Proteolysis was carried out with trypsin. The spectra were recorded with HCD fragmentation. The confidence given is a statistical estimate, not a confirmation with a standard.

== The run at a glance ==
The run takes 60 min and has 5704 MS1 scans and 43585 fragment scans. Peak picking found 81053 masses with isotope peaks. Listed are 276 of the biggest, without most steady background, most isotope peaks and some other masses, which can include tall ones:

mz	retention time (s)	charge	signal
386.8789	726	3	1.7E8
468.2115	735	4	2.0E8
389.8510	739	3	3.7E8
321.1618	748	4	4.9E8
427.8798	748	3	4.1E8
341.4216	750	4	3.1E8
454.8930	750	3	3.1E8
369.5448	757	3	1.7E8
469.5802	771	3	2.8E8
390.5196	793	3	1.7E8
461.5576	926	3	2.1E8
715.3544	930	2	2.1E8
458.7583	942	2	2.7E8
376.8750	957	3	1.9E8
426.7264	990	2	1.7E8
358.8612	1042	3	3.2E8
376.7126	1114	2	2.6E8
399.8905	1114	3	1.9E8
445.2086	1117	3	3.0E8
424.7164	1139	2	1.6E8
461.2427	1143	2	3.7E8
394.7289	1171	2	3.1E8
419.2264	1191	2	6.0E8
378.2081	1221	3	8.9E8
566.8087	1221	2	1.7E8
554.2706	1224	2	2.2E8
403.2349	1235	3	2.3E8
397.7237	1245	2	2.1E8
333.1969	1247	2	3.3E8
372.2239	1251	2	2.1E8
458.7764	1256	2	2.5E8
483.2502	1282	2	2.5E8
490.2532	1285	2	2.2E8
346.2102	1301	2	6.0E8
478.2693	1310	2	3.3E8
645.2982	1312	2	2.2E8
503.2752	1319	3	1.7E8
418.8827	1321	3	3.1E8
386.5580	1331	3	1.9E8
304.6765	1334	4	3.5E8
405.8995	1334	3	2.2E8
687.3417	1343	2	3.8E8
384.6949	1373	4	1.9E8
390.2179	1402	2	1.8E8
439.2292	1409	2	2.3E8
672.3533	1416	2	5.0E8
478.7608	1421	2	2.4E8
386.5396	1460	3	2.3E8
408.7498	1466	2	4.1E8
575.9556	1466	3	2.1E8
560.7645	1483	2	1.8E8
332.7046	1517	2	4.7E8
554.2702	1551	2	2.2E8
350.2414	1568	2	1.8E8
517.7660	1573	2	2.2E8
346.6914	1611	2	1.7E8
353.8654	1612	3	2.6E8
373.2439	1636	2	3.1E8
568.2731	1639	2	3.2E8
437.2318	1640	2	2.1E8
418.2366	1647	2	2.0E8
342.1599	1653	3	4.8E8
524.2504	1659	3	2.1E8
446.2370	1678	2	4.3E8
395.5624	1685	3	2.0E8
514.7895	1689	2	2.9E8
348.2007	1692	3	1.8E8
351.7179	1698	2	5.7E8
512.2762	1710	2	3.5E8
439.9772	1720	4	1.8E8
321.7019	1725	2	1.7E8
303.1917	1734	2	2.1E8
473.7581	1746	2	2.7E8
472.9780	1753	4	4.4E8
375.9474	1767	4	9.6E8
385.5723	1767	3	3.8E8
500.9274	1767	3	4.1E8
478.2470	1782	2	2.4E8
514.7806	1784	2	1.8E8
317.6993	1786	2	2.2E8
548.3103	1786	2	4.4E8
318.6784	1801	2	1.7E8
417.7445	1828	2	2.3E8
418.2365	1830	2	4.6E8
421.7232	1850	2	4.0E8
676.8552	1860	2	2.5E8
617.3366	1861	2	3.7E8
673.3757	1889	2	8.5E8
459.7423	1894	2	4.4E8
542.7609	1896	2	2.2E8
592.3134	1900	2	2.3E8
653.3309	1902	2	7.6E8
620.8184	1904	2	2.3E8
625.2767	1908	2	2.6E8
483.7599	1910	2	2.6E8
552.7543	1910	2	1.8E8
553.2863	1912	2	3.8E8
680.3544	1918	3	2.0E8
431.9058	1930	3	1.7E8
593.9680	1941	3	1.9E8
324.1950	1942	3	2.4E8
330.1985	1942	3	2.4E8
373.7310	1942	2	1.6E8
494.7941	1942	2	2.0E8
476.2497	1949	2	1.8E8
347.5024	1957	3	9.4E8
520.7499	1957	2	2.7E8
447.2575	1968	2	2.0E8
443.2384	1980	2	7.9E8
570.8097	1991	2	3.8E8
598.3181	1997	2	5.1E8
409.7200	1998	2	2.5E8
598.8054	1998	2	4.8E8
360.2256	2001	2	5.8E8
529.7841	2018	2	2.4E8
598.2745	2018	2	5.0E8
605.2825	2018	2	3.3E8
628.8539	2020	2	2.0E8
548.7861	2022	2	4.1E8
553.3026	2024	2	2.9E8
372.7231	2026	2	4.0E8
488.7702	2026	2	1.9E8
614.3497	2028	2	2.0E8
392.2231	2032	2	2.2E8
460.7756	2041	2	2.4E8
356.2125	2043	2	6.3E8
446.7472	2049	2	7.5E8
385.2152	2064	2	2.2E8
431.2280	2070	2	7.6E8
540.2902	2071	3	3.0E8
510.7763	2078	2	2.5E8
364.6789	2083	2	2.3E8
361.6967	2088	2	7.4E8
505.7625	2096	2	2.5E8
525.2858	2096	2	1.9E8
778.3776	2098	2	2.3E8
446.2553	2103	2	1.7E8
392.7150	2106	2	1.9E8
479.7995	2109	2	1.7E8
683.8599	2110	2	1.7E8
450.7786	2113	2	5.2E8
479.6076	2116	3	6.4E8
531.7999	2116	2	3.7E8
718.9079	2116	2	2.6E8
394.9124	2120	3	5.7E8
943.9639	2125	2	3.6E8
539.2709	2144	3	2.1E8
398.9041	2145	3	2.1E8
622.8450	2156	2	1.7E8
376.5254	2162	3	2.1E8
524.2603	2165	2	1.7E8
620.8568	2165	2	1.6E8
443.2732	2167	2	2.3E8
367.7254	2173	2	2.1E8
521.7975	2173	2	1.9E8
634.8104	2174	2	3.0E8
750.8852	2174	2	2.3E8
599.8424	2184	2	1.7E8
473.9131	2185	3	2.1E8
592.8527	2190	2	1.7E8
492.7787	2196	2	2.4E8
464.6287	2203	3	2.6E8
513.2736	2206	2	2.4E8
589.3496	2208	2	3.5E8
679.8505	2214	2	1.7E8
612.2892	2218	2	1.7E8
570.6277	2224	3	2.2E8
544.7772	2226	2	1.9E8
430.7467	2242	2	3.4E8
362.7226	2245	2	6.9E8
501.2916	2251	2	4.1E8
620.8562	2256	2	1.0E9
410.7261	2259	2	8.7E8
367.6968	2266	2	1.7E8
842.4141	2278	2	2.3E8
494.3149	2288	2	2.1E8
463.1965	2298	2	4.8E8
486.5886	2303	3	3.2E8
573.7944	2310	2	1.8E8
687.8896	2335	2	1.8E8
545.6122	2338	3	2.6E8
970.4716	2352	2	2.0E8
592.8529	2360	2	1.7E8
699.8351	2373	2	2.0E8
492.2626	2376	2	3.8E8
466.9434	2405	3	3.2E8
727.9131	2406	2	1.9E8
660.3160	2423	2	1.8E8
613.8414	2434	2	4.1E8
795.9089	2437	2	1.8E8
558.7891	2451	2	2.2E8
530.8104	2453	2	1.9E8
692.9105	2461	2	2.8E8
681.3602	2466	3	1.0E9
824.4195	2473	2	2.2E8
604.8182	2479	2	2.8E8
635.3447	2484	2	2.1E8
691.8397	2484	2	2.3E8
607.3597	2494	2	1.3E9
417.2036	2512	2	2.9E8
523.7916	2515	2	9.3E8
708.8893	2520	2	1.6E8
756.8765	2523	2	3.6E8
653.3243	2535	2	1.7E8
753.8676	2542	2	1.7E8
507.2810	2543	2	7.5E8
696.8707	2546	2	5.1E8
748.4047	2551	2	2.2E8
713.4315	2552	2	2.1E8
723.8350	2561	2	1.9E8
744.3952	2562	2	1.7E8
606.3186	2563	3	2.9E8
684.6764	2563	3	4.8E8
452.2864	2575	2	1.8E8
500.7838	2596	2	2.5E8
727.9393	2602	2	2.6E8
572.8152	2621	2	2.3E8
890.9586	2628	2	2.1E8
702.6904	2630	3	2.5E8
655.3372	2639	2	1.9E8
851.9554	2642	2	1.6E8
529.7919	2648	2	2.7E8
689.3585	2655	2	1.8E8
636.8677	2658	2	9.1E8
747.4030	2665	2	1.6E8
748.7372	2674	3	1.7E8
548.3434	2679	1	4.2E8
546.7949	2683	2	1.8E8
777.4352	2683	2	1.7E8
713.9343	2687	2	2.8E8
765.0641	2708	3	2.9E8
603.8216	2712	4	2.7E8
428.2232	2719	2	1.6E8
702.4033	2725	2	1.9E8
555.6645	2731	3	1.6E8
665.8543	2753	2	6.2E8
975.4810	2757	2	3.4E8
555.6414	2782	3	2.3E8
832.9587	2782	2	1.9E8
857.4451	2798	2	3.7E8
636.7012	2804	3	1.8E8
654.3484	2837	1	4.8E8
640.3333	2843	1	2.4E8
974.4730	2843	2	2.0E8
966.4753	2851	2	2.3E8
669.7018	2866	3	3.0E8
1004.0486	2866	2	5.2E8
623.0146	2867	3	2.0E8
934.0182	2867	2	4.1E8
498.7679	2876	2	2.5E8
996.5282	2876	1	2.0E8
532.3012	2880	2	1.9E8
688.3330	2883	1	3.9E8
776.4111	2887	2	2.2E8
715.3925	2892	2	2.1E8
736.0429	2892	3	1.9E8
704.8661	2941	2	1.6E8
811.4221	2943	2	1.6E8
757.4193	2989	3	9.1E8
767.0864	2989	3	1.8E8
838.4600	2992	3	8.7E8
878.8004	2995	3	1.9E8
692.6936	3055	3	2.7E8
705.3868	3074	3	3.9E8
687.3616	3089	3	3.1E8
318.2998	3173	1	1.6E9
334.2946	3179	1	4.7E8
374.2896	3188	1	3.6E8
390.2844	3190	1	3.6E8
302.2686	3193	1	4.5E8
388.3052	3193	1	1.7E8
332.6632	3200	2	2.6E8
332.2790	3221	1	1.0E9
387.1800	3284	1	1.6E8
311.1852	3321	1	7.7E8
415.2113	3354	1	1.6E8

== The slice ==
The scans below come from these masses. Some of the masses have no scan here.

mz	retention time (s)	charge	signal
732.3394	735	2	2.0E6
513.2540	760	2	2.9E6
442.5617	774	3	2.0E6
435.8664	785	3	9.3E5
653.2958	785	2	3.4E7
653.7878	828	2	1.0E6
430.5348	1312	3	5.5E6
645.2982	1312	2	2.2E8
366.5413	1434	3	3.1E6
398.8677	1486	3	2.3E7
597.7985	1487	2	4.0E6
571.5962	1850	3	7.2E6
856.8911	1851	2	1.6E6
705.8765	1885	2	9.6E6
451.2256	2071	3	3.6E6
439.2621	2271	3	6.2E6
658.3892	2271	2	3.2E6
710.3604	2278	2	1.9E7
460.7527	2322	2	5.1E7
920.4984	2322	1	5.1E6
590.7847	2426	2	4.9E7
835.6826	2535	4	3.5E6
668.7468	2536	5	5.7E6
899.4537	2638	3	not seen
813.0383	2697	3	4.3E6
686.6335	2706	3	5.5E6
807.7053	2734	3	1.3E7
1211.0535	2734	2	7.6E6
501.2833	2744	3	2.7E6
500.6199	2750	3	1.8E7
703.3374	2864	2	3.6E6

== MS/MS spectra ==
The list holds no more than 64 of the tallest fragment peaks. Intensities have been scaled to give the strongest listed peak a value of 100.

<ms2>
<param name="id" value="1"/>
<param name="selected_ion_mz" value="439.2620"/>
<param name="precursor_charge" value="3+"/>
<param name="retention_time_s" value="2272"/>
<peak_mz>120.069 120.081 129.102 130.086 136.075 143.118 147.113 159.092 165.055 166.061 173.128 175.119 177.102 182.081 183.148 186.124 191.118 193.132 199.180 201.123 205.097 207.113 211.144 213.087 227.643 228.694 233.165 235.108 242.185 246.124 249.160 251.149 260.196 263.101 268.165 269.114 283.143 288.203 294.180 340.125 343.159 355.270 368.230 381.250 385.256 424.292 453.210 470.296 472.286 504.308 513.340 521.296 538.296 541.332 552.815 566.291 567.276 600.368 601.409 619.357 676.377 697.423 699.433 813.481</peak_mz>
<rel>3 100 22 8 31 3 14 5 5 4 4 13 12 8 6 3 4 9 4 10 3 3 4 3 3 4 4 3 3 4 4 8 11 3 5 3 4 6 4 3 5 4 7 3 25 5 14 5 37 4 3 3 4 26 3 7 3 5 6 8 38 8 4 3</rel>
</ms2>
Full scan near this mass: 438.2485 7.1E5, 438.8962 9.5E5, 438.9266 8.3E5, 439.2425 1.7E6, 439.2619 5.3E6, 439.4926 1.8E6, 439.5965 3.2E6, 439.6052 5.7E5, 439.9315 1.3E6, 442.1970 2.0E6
Fragment assignments:
ion	m/z
y1 +R	175.119
y2 +L	288.203
y3 +P	385.256
y3++	193.132
y4 +S	472.286
y5 +F	619.357
y6 +G	676.377
b2 +KL	242.185
b3 +I	355.270
b4 +D	470.296
b5 +A	541.332
b7 +VG	697.423
y3-NH3	368.230
y4-H2O++	227.643
a5	513.340
int GF-CO	177.102
int PL-CO	183.148
int GF	205.097
int FS-CO	207.113
int PL	211.144
int FS	235.108
int DAVG	343.159
imm F	120.081
Likeliest peptide: KLIDAVGFSPLR (high, 99%)

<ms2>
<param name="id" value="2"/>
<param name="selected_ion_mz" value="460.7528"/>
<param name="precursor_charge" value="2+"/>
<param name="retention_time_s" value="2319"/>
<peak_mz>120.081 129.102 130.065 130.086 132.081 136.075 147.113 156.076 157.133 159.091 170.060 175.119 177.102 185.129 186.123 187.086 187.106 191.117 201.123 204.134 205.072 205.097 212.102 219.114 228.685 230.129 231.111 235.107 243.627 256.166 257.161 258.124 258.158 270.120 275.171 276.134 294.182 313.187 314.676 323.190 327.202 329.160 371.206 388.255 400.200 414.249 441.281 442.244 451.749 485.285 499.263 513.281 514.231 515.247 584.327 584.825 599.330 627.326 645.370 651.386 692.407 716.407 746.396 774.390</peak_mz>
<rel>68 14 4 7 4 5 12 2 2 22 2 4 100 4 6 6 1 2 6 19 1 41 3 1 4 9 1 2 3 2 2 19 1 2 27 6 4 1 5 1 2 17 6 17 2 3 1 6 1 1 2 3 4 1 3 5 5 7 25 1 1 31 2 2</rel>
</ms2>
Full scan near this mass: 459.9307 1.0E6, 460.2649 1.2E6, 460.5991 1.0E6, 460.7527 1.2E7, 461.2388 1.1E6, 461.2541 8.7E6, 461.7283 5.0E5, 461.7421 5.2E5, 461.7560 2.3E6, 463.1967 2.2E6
Fragment assignments:
ion	m/z
y1 +K	147.113
y2 +G	204.134
y3 +A	275.171
y4 +L	388.255
y6 +WA	645.370
y6++	323.190
y7 +A	716.407
b2 +GF	205.097
b3 +A	276.134
b8	774.390
y1-H2O	129.102
y1-NH3	130.086
y2-H2O	186.123
y2-NH3	187.106
y3-H2O	257.161
y6-NH3++	314.676
b2-H2O	187.086
b3-H2O	258.124
a2	177.102
a8	746.396
prec-H2O++	451.749
int AL-CO	157.133
int AL	185.129
int FA-CO	191.117
int FA	219.114
int ALA	256.166
int ALAG	313.187
int AWA	329.160
int WAL	371.206
int AWAL	442.244
imm F	120.081
imm W	159.091
Likeliest peptide: GFAWALAGK (high, 99%)

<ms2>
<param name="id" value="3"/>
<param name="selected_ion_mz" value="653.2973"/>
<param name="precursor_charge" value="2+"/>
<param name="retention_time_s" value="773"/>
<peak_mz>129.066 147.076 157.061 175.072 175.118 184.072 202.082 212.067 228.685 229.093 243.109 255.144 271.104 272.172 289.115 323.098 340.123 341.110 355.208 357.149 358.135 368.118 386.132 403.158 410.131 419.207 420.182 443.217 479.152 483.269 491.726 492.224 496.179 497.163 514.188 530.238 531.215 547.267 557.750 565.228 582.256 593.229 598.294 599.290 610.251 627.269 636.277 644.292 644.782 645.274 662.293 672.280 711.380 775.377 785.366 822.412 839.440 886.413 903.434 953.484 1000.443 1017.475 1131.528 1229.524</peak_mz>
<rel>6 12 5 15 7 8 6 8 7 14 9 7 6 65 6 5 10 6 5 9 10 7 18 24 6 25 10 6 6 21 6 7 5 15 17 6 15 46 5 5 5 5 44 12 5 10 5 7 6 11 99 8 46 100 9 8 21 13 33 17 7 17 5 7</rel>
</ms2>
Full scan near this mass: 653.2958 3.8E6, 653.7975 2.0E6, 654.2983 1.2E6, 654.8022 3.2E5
Fragment assignments:
ion	m/z
y1 +R	175.118
y2 +P	272.172
y3 +M(+15.99)	419.207
y4 +Q	547.267
y5 +D	662.293
y6 +L	775.377
y7 +Q	903.434
y8 +N	1017.475
y9 +N	1131.528
b2 +SS	175.072
b3 +N	289.115
b4 +N	403.158
b5 +Q	531.215
b6 +L	644.292
y2-NH3	255.144
y3-CH4SO	355.208
y4-CH4SO	483.269
y4-NH3	530.238
y5-CH4SO	598.294
y5-NH3	645.274
y6-CH4SO	711.380
y7-CH4SO	839.440
y7-NH3	886.413
y7-H2O++	443.217
y8-CH4SO	953.484
y8-NH3	1000.443
y9-NH3++	557.750
b2-H2O	157.061
b3-H2O	271.104
b4-NH3	386.132
b5-NH3	514.188
b6-NH3	627.269
a2	147.076
prec-NH3++	644.782
int SN-H2O	184.072
int SN	202.082
int NN	229.093
int NQ	243.109
int NNQ	357.149
Likeliest peptide: SSNNQLDQM(+15.99)PR (high, 99%)

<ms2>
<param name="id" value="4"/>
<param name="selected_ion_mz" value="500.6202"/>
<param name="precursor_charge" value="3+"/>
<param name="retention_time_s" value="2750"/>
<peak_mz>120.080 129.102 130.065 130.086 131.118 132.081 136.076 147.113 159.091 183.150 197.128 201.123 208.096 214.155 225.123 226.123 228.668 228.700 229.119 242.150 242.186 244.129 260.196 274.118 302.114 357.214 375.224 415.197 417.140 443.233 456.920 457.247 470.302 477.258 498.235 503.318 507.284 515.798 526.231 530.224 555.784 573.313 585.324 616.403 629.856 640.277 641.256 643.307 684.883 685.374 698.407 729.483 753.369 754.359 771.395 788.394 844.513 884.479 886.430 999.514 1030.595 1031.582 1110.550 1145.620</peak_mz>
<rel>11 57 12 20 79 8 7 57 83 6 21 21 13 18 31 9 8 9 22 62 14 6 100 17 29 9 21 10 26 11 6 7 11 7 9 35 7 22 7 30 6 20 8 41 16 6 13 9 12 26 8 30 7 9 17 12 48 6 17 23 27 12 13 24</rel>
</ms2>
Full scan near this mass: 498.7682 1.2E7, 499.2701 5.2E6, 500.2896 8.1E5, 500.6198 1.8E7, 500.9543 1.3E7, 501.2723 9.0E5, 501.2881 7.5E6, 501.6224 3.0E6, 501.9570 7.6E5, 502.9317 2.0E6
Fragment assignments:
ion	m/z
y1 +K	147.113
y2 +L	260.196
y3 +D	375.224
y4 +K	503.318
y5 +I	616.403
y6 +I	729.483
y7 +D	844.513
y8 +W	1030.595
y8++	515.798
y9 +D	1145.620
y9++	573.313
y10++ +L	629.856
b2 +LQ	242.150
y1-H2O	129.102
y1-NH3	130.086
y2-H2O	242.186
y3-H2O	357.214
y8-NH3++	507.284
y11-H2O++	684.883
y11-NH3++	685.374
b2-NH3	225.123
a2	214.155
int LD-CO	201.123
int LD	229.119
int KD	244.129
int DW-CO	274.118
int DW	302.114
int LDW	415.197
int DWD	417.140
int LDWD	530.224
imm W	159.091
Likeliest peptide: LQLDWDIIKDLK (high, 99%)

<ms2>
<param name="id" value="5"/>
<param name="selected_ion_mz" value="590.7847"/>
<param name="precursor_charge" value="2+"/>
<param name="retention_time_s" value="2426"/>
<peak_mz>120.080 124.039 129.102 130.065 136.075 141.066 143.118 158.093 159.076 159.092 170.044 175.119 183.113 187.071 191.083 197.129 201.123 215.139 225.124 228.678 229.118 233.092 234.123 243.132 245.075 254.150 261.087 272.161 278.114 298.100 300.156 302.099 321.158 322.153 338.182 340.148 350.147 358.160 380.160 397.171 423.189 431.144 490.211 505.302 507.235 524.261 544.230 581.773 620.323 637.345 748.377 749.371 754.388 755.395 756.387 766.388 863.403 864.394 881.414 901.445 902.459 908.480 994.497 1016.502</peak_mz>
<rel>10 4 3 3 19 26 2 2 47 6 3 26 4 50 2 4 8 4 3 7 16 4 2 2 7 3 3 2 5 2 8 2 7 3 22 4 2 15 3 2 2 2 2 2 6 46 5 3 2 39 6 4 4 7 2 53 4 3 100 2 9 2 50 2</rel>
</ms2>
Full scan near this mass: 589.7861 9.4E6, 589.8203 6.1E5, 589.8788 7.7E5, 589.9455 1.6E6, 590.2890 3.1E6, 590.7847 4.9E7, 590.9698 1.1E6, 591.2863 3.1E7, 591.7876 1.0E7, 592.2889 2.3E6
Fragment assignments:
ion	m/z
y1 +R	175.119
y2 +Y	338.182
y3 +W	524.261
y4 +L	637.345
y5 +E	766.388
y6 +D	881.414
y7 +L	994.497
b2 +GE	187.071
b3 +L	300.156
b5 +DE	544.230
y1-NH3	158.093
y2-NH3	321.158
y3-NH3	507.235
y4-NH3	620.323
y5-H2O	748.377
y6-H2O	863.403
y6-NH3	864.394
b4-H2O	397.171
a2	159.076
a3	272.161
prec-H2O++	581.773
int LD-CO	201.123
int EL-CO	215.139
int EL-H2O	225.124
int LD	229.118
int EL	243.132
int DE	245.075
int WY-CO	322.153
int ELD-H2O	340.148
int WY	350.147
int ELD	358.160
imm Y	136.075
imm W	159.092
Likeliest peptide: GELDELWYR (high, 99%)

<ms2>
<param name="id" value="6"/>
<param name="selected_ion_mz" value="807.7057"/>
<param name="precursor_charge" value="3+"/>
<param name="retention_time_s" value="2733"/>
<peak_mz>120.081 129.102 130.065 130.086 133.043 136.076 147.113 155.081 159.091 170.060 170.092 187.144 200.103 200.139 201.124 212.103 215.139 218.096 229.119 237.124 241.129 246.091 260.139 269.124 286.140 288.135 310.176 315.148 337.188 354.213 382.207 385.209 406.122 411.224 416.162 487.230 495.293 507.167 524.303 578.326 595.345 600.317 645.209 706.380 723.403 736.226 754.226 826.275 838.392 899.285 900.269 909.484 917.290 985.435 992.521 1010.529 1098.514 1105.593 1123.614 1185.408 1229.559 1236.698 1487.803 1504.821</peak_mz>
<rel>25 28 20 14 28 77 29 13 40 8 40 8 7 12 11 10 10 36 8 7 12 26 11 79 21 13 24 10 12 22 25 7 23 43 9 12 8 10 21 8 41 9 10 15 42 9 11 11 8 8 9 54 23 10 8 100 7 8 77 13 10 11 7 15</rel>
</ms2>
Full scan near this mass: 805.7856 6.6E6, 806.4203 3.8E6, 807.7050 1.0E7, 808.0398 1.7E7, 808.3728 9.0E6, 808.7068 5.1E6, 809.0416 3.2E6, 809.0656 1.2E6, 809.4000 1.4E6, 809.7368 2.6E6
Fragment assignments:
ion	m/z
y1 +K	147.113
y2 +Y	310.176
y3 +T	411.224
y4 +L	524.303
y5 +A	595.345
y6 +Q	723.403
y7 +W	909.484
y8 +T	1010.529
y9 +L	1123.614
y10 +I	1236.698
y13 +PGN	1504.821
b2 +NM	246.091
b3 +C(+57.02)	406.122
b4 +T	507.167
b6 +SC(+57.02)	754.226
b7 +Y	917.290
b10 +PGN	1185.408
y1-H2O	129.102
y1-NH3	130.086
y6-NH3	706.380
y8-H2O	992.521
y9-H2O	1105.593
b6-H2O	736.226
b7-H2O	899.285
b7-NH3	900.269
a2	218.096
int PG	155.081
int LT-CO	187.144
int QA	200.103
int LT	215.139
int TW-CO	260.139
int PGN	269.124
int TW	288.135
int PGNI	382.207
int TWQA	487.230
int PGNIL	495.293
imm C(cam)	133.043
imm Y	136.076
imm W	159.091
Likeliest peptide: NMC(+57.02)TSC(+57.02)YPGNILTWQALTYK (high, 99%)

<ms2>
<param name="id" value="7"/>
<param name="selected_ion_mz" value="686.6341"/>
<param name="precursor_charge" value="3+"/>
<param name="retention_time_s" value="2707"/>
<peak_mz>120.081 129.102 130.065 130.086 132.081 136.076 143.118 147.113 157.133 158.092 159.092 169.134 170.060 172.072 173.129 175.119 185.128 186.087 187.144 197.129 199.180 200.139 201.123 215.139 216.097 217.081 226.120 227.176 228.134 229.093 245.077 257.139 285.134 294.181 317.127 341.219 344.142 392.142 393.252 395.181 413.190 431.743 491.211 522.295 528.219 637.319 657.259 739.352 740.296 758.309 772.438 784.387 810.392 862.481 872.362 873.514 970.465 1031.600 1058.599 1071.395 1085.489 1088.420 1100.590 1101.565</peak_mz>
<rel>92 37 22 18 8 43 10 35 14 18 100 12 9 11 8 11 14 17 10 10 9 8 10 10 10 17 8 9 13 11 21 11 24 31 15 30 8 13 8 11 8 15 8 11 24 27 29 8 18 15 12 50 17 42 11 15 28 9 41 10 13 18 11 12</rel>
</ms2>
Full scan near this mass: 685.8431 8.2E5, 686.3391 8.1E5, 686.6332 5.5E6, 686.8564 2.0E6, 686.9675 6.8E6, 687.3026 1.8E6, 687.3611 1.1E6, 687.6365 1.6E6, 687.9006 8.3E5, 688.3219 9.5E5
Fragment assignments:
ion	m/z
y1 +K	147.113
y2 +F	294.181
y3 +V	393.252
y3++	197.129
y4 +E	522.295
y5 +D	637.319
y6 +F	784.387
y7 +W	970.465
y8 +D	1085.489
b2 +HF	285.134
b3 +Q	413.190
b4 +D	528.219
b5 +E	657.259
b6 +T	758.309
b7 +N	872.362
b9 +TD	1088.420
y1-H2O	129.102
y1-NH3	130.086
b3-H2O	395.181
b6-H2O	740.296
b9-NH3	1071.395
a2	257.139
int TN	216.097
int TD	217.081
int DE	245.077
int DEV	344.142
int FDE	392.142
int FDEV	491.211
imm F	120.081
imm W	159.092
Likeliest peptide: HFQDETNTDWFDEVFK (high, 99%)

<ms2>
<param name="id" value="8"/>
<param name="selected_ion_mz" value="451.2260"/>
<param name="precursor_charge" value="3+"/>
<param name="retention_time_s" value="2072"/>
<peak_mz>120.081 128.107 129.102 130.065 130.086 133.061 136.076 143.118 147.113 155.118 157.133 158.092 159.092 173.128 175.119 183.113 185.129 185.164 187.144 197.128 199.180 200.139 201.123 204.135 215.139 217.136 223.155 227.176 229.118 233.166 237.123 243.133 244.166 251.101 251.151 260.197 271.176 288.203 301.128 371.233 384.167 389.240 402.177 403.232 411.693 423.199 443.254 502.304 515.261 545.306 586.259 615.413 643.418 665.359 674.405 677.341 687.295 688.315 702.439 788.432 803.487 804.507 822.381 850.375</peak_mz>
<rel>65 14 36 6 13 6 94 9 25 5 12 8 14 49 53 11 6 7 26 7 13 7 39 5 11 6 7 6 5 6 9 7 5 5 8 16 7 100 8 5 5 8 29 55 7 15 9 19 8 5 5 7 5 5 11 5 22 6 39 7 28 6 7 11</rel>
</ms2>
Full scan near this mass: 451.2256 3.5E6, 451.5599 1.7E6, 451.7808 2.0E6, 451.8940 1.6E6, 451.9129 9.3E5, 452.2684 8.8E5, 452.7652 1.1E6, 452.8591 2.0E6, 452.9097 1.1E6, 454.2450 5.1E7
Fragment assignments:
ion	m/z
y1 +R	175.119
y2 +I	288.203
y3 +D	403.232
y5 +YV	665.359
b3 +TYH	402.177
b4 +I	515.261
b7 +GDY	850.375
y1-NH3	158.092
y2-NH3	271.176
b3-H2O	384.167
a2	237.123
a7	822.381
int HIGD	423.199
imm Y	136.076
Likeliest peptide: TYHIGDYVDIR (high, 99%)

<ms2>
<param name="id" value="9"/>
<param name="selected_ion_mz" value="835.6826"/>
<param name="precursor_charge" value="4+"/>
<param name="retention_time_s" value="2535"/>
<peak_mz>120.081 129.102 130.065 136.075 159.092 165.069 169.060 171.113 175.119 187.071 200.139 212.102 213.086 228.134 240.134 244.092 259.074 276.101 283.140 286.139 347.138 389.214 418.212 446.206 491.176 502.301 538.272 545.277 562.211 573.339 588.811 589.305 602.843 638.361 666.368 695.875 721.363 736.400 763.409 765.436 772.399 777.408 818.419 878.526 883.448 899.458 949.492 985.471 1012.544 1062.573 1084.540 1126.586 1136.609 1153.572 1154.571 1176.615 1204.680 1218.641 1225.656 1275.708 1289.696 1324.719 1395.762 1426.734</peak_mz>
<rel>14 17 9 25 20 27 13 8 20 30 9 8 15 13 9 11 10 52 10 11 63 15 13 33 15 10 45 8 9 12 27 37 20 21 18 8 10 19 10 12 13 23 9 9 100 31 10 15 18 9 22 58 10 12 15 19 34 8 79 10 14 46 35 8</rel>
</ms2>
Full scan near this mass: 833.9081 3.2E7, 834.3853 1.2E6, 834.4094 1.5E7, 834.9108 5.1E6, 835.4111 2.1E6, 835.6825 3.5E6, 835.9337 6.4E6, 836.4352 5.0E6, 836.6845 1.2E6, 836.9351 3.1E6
Fragment assignments:
ion	m/z
y1 +R	175.119
y4 +PHE	538.272
y5 +K	666.368
y6 +V	765.436
y7 +L	878.526
y10 +PTQ	1204.680
y10++	602.843
y11 +A	1275.708
y11++	638.361
y12++ +D	695.875
y13++ +Y	777.408
y15++ +PD	883.448
y15+++	589.305
b2 +EG	187.071
b3 +V	286.139
b2-H2O	169.060
int PDYD	491.176
int PDYDA	562.211
imm Y	136.075
imm W	159.092
Likeliest peptide: EGVPTAVSHGLWLNIPDYDAPTQLVKPHER (fairly high, 90%)

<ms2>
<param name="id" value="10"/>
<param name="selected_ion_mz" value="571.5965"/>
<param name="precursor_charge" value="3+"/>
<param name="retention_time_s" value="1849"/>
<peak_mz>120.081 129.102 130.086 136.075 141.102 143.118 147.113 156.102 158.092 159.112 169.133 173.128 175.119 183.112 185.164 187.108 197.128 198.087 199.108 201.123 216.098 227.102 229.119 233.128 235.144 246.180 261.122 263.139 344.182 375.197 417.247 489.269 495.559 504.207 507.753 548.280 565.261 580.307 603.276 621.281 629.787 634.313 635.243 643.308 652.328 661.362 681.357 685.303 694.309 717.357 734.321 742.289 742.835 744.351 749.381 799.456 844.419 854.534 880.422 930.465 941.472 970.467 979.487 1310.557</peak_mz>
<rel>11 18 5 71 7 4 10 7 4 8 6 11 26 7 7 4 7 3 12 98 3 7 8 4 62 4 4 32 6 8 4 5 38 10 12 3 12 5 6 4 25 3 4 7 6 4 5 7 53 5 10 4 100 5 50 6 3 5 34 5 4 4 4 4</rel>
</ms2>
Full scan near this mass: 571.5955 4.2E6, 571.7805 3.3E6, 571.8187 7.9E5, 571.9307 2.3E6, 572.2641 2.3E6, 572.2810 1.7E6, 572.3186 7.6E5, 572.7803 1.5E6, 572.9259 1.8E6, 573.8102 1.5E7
Fragment assignments:
ion	m/z
y1 +R	175.119
y3 +LE	417.247
y4 +Y	580.307
y7++ +RDY	507.753
y8++ +D	565.261
y9++ +E	629.787
y10++ +E	694.309
y11++ +P	742.835
y11+++	495.559
b2 +DI	229.119
y1-NH3	158.092
y9-NH3++	621.281
y10-H2O++	685.303
y11-NH3++	734.321
a2	201.123
int PE-CO	199.108
int PE	227.102
imm Y	136.075
Likeliest peptide: DIPEEDRDYYLER (high, 99%)

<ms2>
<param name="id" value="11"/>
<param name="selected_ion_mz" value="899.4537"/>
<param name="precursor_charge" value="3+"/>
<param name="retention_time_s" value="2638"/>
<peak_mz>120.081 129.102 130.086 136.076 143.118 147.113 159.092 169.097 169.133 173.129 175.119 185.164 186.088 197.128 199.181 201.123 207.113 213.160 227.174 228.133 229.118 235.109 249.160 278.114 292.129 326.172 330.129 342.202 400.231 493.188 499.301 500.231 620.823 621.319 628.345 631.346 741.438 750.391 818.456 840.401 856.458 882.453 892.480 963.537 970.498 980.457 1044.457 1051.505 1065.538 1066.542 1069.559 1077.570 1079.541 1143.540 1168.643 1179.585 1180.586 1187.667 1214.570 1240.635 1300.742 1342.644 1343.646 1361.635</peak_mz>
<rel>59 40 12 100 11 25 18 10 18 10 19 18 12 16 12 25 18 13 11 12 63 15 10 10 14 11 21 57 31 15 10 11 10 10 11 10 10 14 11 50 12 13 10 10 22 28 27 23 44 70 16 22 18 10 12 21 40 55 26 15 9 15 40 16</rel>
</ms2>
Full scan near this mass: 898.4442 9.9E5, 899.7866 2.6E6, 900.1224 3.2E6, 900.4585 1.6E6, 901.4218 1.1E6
Fragment assignments:
ion	m/z
y1 +R	175.119
y7	840.401
y9 +GM(+15.99)	1044.457
y12 +SLV	1343.646
b2 +IV	213.160
b9	963.537
b10 +N	1077.570
b11 +Y	1240.635
b11++	620.823
y9-CH4SO	980.457
b22-NH3++	1179.585
a2	185.164
imm F	120.081
imm Y	136.076
b11++ M+1	621.319
Likeliest peptide: IVSLHENVANYISLVGM(+15.99)PSYGNFR (fairly high, 90%)

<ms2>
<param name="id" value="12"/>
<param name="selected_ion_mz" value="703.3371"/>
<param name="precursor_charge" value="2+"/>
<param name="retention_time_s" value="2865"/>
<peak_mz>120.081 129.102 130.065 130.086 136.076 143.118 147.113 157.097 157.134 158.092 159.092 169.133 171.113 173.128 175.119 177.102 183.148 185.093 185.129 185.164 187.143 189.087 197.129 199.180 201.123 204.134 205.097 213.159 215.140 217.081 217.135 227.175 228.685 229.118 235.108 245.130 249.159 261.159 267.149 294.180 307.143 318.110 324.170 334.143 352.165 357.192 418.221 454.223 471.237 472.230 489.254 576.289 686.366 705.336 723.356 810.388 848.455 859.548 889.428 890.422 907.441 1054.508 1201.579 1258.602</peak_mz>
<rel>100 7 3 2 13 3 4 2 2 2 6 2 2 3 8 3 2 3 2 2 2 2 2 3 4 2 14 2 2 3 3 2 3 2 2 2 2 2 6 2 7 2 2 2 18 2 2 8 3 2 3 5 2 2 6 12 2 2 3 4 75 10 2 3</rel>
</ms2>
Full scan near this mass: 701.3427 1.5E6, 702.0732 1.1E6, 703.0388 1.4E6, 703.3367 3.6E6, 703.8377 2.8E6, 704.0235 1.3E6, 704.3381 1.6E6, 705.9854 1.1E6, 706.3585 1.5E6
Fragment assignments:
ion	m/z
y1 +R	175.119
y3 +GW	418.221
y4 +A	489.254
y5 +S	576.289
y6 +F	723.356
y7 +S	810.388
y8 +P	907.441
y8++	454.223
y9 +F	1054.508
y10 +F	1201.579
y11 +G	1258.602
b2 +FG	205.097
b3 +F	352.165
y1-NH3	158.092
y4-NH3	472.230
y8-H2O	889.428
y8-NH3	890.422
a2	177.102
a3	324.170
int PS-CO	157.097
int PS	185.093
int FP-CO	217.135
int SF	235.108
int FP	245.130
imm F	120.081
imm W	159.092
Likeliest peptide: FGFFPSFSAGWR (high, 99%)

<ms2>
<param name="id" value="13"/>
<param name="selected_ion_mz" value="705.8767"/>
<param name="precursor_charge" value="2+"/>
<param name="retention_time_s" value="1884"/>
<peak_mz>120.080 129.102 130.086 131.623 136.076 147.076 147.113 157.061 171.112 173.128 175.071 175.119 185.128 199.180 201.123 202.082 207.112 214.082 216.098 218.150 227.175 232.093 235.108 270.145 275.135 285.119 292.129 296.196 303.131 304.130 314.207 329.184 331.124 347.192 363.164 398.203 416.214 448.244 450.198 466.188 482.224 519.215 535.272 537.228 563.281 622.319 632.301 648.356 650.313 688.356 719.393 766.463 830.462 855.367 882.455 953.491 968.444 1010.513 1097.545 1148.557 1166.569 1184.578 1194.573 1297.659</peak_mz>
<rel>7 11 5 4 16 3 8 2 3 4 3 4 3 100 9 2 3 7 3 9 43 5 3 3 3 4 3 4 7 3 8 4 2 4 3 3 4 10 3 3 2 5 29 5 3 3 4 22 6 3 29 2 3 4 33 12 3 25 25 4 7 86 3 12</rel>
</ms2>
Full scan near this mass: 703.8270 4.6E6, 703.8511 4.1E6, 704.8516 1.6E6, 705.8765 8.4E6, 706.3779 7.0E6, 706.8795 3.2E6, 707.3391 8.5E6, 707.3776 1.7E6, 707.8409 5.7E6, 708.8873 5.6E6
Fragment assignments: no ion series assigned
Likeliest peptide: unassigned

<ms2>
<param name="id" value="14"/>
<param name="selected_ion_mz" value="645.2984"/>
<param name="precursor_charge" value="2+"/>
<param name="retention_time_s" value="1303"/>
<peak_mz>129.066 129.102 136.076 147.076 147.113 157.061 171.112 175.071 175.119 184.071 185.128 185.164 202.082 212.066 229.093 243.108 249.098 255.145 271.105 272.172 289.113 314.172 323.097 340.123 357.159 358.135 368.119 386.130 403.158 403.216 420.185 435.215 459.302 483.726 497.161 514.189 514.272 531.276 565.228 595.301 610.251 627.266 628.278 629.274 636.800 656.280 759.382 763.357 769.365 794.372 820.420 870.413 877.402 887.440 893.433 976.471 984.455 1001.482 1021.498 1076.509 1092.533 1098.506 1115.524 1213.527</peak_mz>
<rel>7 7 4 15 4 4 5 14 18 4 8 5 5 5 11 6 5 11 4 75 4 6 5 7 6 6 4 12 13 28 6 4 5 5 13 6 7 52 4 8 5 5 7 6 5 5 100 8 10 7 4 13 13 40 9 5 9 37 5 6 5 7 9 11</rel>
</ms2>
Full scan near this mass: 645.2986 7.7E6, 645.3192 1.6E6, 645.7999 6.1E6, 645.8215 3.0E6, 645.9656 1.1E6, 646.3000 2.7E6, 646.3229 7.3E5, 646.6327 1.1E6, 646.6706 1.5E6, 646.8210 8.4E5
Compared with scan 3, the neutral mass is about 16.00 Da lighter. Shared peaks include that scan's b2, b3, b4, y1 and y2. Shifted by that mass: scan 3's y3 to 403.216, y6 to 759.382, y7 to 887.440, y8 to 1001.482, y9 to 1115.524.
Fragment assignments:
ion	m/z
y1 +R	175.119
y2 +P	272.172
y3 +M	403.216
y6 +LDQ	759.382
y7 +Q	887.440
y8 +N	1001.482
y9 +N	1115.524
b2 +SS	175.071
b3 +N	289.113
b4 +N	403.158
y2-NH3	255.145
y5-NH3	629.274
y7-NH3	870.413
y7-H2O++	435.215
y8-NH3	984.455
y9-NH3	1098.506
b2-H2O	157.061
b3-H2O	271.105
b4-NH3	386.130
b5-NH3	514.189
a2	147.076
int SN-H2O	184.071
int SN	202.082
int NN	229.093
int NQ	243.108
int QMP	357.159
Likeliest peptide: SSNNQLDQMPR (high, 99%)

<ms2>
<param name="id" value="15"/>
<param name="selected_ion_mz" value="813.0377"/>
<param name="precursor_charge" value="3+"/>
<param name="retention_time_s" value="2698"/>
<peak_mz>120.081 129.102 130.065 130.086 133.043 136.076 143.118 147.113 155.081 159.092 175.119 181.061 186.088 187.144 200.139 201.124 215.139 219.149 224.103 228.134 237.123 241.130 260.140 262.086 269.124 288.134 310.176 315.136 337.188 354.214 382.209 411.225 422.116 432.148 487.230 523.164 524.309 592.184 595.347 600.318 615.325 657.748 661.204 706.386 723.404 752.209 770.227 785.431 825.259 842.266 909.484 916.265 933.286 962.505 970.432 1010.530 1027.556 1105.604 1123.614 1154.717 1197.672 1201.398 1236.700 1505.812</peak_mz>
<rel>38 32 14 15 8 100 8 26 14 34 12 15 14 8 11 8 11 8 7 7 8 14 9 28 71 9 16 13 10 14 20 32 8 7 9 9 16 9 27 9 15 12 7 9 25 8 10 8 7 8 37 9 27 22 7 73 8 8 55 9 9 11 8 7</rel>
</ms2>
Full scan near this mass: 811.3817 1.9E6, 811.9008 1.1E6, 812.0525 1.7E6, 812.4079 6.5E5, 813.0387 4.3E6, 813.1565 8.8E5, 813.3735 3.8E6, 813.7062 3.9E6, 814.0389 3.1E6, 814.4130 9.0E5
Against scan 6, the neutral mass is about 16.00 Da heavier. The peaks in common include scan 6's y3, y4, y5, y6, y7, y8, y9 and y10. Moved by the same mass: that scan's b2 to 262.086, b3 to 422.116, b4 to 523.164, b6 to 770.227, b7 to 933.286.
Fragment assignments:
ion	m/z
y1 +K	147.113
y2 +Y	310.176
y3 +T	411.225
y4 +L	524.309
y5 +A	595.347
y6 +Q	723.404
y7 +W	909.484
y8 +T	1010.530
y9 +L	1123.614
y10 +I	1236.700
b2 +NM(+15.99)	262.086
b3 +C(+57.02)	422.116
b4 +T	523.164
b6 +SC(+57.02)	770.227
b7 +Y	933.286
b10 +PGN	1201.398
y1-H2O	129.102
y1-NH3	130.086
y9-H2O	1105.604
b5-H2O	592.184
b6-H2O	752.209
b7-NH3	916.265
int PG	155.081
int LT-CO	187.144
int NI-CO	200.139
int LT	215.139
int NI	228.134
int TW-CO	260.140
int PGN	269.124
int TW	288.134
int PGNI	382.209
int TWQA	487.230
imm C(cam)	133.043
imm Y	136.076
imm W	159.092
Likeliest peptide: NM(+15.99)C(+57.02)TSC(+57.02)YPGNILTWQALTYK (high, 99%)

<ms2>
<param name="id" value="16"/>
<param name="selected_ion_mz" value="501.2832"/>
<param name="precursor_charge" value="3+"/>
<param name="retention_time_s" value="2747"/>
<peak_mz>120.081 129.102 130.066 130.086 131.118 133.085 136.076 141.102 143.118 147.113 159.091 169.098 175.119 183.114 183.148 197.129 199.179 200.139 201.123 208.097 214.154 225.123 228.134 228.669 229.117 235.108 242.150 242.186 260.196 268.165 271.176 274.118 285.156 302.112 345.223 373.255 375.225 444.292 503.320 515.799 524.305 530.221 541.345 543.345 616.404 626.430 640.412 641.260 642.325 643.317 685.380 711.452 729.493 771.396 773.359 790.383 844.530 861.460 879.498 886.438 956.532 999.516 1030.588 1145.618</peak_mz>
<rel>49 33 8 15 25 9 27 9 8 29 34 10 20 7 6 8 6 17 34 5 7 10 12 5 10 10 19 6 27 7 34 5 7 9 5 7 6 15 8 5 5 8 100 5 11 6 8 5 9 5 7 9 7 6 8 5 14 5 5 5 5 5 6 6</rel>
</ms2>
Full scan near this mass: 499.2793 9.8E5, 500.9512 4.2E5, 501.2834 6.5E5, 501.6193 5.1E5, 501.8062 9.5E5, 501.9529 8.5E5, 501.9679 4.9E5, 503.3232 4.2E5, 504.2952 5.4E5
Fragment assignments:
ion	m/z
y1 +K	147.113
y2 +L	260.196
y3 +D	375.225
y4 +K	503.320
y5 +I	616.404
y6 +I	729.493
y8 +WD	1030.588
y8++	515.799
y9 +D	1145.618
b2 +LQ	242.150
y1-H2O	129.102
y1-NH3	130.086
y2-H2O	242.186
y11-NH3++	685.380
b2-NH3	225.123
a2	214.154
int LDWD	530.221
imm W	159.091
Likeliest peptide: LQLDWDIIKDLK as its M+2 isotope (medium, 80%); else LQ(+0.98)LDWDIIKDLK as its M+1 isotope (very low, 5%)

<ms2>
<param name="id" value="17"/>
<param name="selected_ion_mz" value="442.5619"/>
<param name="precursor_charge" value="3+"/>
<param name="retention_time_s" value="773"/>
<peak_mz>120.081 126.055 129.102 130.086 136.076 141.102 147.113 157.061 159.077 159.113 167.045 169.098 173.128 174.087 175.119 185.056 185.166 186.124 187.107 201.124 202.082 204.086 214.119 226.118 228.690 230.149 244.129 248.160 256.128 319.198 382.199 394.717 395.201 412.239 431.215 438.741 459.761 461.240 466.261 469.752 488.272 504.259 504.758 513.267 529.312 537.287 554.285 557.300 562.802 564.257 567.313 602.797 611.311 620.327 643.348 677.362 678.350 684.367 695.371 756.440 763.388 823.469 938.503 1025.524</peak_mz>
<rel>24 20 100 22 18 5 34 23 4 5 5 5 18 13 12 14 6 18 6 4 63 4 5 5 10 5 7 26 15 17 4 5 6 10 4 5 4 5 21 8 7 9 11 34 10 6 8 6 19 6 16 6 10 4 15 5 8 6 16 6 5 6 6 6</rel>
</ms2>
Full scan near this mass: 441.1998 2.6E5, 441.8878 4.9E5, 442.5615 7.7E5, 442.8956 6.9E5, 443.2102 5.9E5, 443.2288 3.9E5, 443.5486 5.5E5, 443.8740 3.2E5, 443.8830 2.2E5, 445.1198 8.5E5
Fragment assignments:
ion	m/z
y1 +K	147.113
y2 +T	248.160
y3 +A	319.198
y4 +F	466.261
y5 +T	567.313
y6 +Q	695.371
y7 +K	823.469
y7++	412.239
y8 +D	938.503
y8++	469.752
y9 +S	1025.524
y9++	513.267
y10++ +V	562.802
b2 +SN	202.082
y1-H2O	129.102
y1-NH3	130.086
y2-H2O	230.149
y6-H2O	677.362
y6-NH3	678.350
y8-NH3++	461.240
y9-H2O++	504.259
y9-NH3++	504.758
y10-NH3++	554.285
y11-NH3++	611.311
b2-NH3	185.056
a2	174.087
int VS-CO	159.113
int VS-H2O	169.098
int NV-CO	186.124
int VS	187.107
int NV	214.119
int DK	244.129
imm F	120.081
Likeliest peptide: SNVSDKQTFATK (high, 99%)

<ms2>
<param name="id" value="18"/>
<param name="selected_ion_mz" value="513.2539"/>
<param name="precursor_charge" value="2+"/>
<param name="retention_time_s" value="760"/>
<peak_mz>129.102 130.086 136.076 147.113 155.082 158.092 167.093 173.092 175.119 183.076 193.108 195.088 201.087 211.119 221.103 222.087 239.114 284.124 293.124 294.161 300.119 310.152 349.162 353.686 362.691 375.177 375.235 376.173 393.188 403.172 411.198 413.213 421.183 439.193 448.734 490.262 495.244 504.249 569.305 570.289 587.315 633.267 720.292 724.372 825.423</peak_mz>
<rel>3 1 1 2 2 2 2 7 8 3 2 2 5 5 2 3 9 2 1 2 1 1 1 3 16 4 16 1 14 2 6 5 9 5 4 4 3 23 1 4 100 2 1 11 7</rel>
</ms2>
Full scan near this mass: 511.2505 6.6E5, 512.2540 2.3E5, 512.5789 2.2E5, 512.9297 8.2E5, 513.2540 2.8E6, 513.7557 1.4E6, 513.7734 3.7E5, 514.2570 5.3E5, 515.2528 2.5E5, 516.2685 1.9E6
Fragment assignments:
ion	m/z
y1 +R	175.119
y3 +SL	375.235
y4 +D	490.262
y5 +P	587.315
y5++	294.161
y6 +H	724.372
y6++	362.691
y7 +T	825.423
y7++	413.213
y8++ +A	448.734
b2 +EA	201.087
b4 +TH	439.193
y1-NH3	158.092
y5-H2O	569.305
y5-NH3	570.289
y6-H2O++	353.686
b2-H2O	183.076
b3-H2O	284.124
b4-H2O	421.183
b6-H2O	633.267
b7-H2O	720.292
a2	173.092
a4	411.198
prec-H2O++	504.249
int TH-CO	211.119
int TH-H2O	221.103
int TH	239.114
int PDS	300.119
int ATH	310.152
Likeliest peptide: EATHPDSLR (high, 99%)

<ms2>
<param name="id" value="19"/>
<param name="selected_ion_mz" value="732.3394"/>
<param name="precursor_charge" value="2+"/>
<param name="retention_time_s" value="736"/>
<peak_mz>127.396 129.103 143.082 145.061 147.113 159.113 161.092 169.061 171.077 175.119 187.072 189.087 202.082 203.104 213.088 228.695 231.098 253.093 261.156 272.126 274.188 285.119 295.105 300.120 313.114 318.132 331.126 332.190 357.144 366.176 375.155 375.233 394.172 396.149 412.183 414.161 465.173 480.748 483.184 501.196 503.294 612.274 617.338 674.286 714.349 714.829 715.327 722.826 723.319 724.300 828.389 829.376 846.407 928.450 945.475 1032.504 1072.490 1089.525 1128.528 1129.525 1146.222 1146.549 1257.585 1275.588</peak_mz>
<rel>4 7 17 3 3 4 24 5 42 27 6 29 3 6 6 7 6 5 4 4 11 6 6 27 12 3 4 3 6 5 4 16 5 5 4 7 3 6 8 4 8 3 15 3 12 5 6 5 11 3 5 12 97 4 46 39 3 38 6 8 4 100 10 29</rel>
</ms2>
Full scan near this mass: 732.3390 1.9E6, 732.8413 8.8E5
Fragment assignments:
ion	m/z
y1 +R	175.119
y2 +V	274.188
y3 +T	375.233
y4 +Q	503.294
y5 +N	617.338
y7 +DN	846.407
y8 +V	945.475
y9 +S	1032.504
y10 +G	1089.525
y11 +G	1146.549
y12 +E	1275.588
b2 +ST	189.087
b3 +E	318.132
b4 +G	375.155
y6-NH3	714.349
y7-H2O	828.389
y7-NH3	829.376
y8-NH3	928.450
y10-NH3	1072.490
y11-H2O	1128.528
y11-NH3	1129.525
y12-H2O	1257.585
b2-H2O	171.077
b3-H2O	300.120
b4-H2O	357.144
b5-H2O	414.161
b6-H2O	501.196
a2	161.092
int GS	145.061
int EG-H2O	169.061
int EG	187.072
int GGS	202.082
int TE-CO	203.104
int TE-H2O	213.088
int TE	231.098
int EGGS	331.126
Likeliest peptide: STEGGSVDNNQTVR (high, 99%)

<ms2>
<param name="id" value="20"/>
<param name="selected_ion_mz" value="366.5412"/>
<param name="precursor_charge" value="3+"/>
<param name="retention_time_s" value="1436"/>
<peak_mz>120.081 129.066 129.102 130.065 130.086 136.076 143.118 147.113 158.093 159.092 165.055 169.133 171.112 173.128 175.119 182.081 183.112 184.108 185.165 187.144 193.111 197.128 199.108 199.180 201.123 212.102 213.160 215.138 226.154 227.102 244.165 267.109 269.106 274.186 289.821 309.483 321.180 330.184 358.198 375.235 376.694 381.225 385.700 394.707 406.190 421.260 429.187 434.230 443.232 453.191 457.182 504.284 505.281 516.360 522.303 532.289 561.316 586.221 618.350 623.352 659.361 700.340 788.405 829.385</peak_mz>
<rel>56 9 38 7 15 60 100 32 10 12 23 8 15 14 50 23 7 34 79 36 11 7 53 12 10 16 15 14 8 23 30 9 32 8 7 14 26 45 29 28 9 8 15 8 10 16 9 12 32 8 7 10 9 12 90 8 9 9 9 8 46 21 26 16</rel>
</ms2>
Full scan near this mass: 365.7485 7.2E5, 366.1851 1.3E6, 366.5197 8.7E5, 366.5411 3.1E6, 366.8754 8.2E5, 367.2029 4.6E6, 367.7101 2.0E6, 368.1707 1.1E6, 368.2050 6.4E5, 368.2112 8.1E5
Fragment assignments:
ion	m/z
y1 +R	175.119
y2 +V	274.186
y3 +F	421.260
y4 +T	522.303
y5 +H	659.361
y5++	330.184
y6 +E	788.405
y6++	394.707
y7++ +P	443.232
b2 +LV	213.160
y1-NH3	158.093
y4-NH3	505.281
y5-H2O++	321.180
y6-H2O++	385.700
y7-H2O++	434.230
a2	185.165
imm F	120.081
Likeliest peptide: LVPEHTFVR (high, 99%)

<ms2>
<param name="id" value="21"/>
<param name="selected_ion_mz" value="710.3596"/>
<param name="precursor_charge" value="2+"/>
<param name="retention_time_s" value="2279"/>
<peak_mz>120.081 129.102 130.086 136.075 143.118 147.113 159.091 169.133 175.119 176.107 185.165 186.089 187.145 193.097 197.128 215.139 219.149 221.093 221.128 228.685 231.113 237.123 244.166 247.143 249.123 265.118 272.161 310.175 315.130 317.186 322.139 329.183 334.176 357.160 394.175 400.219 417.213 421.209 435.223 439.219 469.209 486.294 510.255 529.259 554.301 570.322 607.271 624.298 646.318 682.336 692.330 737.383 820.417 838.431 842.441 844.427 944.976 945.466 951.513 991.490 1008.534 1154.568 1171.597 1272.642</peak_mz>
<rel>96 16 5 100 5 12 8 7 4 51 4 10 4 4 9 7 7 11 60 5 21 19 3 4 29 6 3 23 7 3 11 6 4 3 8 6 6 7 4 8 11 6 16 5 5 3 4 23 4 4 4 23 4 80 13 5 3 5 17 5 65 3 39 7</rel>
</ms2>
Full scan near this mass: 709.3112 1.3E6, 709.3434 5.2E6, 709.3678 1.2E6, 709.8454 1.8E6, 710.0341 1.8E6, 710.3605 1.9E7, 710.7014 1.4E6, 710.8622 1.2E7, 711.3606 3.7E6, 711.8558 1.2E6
Fragment assignments:
ion	m/z
y1 +K	147.113
y2 +Y	310.175
y3 +E	439.219
y4 +A	510.255
y5 +N	624.298
y6 +L	737.383
y7 +T	838.431
y8 +I	951.513
y9 +G	1008.534
y10 +Y	1171.597
y11 +T	1272.642
b2 +FT	249.123
b4 +YG	469.209
y1-H2O	129.102
y1-NH3	130.086
y3-H2O	421.209
y5-NH3	607.271
y7-H2O	820.417
y10-NH3	1154.568
b2-H2O	231.113
b3-H2O	394.175
a2	221.128
int NA	186.089
int IT-CO	187.145
int YG-CO	193.097
int IT-H2O	197.128
int IT	215.139
int YG	221.093
int TY-CO	237.123
int TY	265.118
int GIT	272.161
int NAE	315.130
int TYG	322.139
int TLN	329.183
int YGI	334.176
int TLNA	400.219
int TYGI	435.223
imm F	120.081
imm Y	136.075
Likeliest peptide: FTYGITLNAEYK (high, 99%)

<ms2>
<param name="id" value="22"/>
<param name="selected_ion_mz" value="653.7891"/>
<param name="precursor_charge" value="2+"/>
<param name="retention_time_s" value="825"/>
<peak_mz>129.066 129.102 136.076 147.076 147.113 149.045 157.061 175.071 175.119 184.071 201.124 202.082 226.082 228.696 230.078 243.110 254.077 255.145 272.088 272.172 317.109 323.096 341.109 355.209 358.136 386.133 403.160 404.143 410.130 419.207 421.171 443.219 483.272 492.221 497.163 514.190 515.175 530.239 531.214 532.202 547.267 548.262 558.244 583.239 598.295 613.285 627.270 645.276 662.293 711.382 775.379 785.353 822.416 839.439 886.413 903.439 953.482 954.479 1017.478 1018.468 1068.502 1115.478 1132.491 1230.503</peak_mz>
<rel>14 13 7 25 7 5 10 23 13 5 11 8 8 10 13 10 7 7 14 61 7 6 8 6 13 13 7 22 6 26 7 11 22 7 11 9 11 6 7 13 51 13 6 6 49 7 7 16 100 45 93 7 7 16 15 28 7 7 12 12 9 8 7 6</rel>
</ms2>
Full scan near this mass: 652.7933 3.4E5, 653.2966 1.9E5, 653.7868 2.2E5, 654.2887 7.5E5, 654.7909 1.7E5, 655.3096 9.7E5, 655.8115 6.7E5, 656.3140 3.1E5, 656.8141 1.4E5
Compared with scan 3, this peptide measures about 0.98 Da heavier. Shared peaks include that scan's y1, y2, y3, y4, y5, y6, y7 and y8. Shifted by that mass: scan 3's b4 to 404.143, b5 to 532.202, b6 to 645.276, y9 to 1132.491.
Fragment assignments:
ion	m/z
y1 +R	175.119
y2 +P	272.172
y3 +M(+15.99)	419.207
y4 +Q	547.267
y5 +D	662.293
y6 +L	775.379
y7 +Q	903.439
y8 +N	1017.478
y9 +N(+0.98)	1132.491
b2 +SS	175.071
b4 +N(+0.98)N	404.143
b5 +Q	532.202
b6 +L	645.276
y2-NH3	255.145
y3-CH4SO	355.209
y4-NH3	530.239
y5-CH4SO	598.295
y6-CH4SO	711.382
y7-CH4SO	839.439
y7-NH3	886.413
y7-H2O++	443.219
y8-CH4SO	953.482
y9-CH4SO	1068.502
y9-NH3	1115.478
y9-NH3++	558.244
b2-H2O	157.061
b3-H2O	272.088
b4-H2O	386.133
b5-H2O	514.190
b5-NH3	515.175
b6-H2O	627.270
a2	147.076
int N(+0.98)N-CO	202.082
int N(+0.98)N	230.078
int NQ	243.110
int SN(+0.98)N	317.109
int N(+0.98)NQ	358.136
y8-CH4SO M+1	954.479
Likeliest peptide: SSN(+0.98)NQLDQM(+15.99)PR (fairly high, 95%)

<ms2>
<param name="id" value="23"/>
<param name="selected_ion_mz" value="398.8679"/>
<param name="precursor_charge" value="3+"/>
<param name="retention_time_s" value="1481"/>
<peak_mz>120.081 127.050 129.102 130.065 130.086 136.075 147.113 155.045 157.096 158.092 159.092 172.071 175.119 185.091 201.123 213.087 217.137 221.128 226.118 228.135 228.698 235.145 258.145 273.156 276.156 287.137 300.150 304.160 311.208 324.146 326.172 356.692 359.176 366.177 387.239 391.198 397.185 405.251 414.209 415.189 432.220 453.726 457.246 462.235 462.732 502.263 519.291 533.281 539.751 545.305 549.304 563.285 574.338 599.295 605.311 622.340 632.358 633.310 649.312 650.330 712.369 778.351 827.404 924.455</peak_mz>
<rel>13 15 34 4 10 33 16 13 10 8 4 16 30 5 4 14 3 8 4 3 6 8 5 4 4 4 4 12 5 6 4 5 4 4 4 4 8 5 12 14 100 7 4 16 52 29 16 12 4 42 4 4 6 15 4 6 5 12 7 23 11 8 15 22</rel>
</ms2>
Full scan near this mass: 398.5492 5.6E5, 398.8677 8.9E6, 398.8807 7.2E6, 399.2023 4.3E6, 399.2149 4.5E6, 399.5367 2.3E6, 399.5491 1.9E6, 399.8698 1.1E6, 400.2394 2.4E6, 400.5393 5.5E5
Fragment assignments:
ion	m/z
y1 +K	147.113
y2 +E	276.156
y3 +W	462.235
y4 +H	599.295
y4++	300.150
y5 +I	712.369
y5++	356.692
y6 +D	827.404
y6++	414.209
y7 +P	924.455
y7++	462.732
b2 +VG	157.096
y1-NH3	130.086
y2-H2O	258.145
y7-H2O++	453.726
y9-NH3++	539.751
a2	129.102
int PDI	326.172
int DIH	366.177
int PDIHW	649.312
int PDIHWE	778.351
imm W	159.092
Likeliest peptide: VGNPDIHWEK (high, 99%)

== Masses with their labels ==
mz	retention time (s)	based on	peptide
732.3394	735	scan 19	STEGGSVDNNQTVR
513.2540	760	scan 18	EATHPDSLR
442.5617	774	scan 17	SNVSDKQTFATK
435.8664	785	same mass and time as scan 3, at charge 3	SSNNQLDQM(+15.99)PR
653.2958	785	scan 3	SSNNQLDQM(+15.99)PR
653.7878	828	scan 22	SSN(+0.98)NQLDQM(+15.99)PR
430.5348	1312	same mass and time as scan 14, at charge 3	SSNNQLDQMPR
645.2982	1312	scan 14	SSNNQLDQMPR
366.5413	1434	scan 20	LVPEHTFVR
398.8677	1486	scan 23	VGNPDIHWEK
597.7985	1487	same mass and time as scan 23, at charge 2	VGNPDIHWEK
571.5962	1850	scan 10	DIPEEDRDYYLER
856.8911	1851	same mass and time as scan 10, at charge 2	DIPEEDRDYYLER
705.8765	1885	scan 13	unknown
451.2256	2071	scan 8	TYHIGDYVDIR
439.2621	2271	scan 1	KLIDAVGFSPLR
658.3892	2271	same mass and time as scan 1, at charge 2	KLIDAVGFSPLR
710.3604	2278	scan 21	FTYGITLNAEYK
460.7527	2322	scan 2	GFAWALAGK
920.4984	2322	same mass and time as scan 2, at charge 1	GFAWALAGK
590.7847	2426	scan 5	GELDELWYR
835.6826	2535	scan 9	EGVPTAVSHGLWLNIPDYDAPTQLVKPHER
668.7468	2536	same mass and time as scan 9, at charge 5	EGVPTAVSHGLWLNIPDYDAPTQLVKPHER
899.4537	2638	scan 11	IVSLHENVANYISLVGM(+15.99)PSYGNFR
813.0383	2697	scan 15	NM(+15.99)C(+57.02)TSC(+57.02)YPGNILTWQALTYK
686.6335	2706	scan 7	HFQDETNTDWFDEVFK
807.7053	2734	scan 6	NMC(+57.02)TSC(+57.02)YPGNILTWQALTYK
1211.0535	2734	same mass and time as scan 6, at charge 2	NMC(+57.02)TSC(+57.02)YPGNILTWQALTYK
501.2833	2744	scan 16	LQLDWDIIKDLK as its M+2 isotope (uncertain)
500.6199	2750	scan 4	LQLDWDIIKDLK
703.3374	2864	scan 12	FGFFPSFSAGWR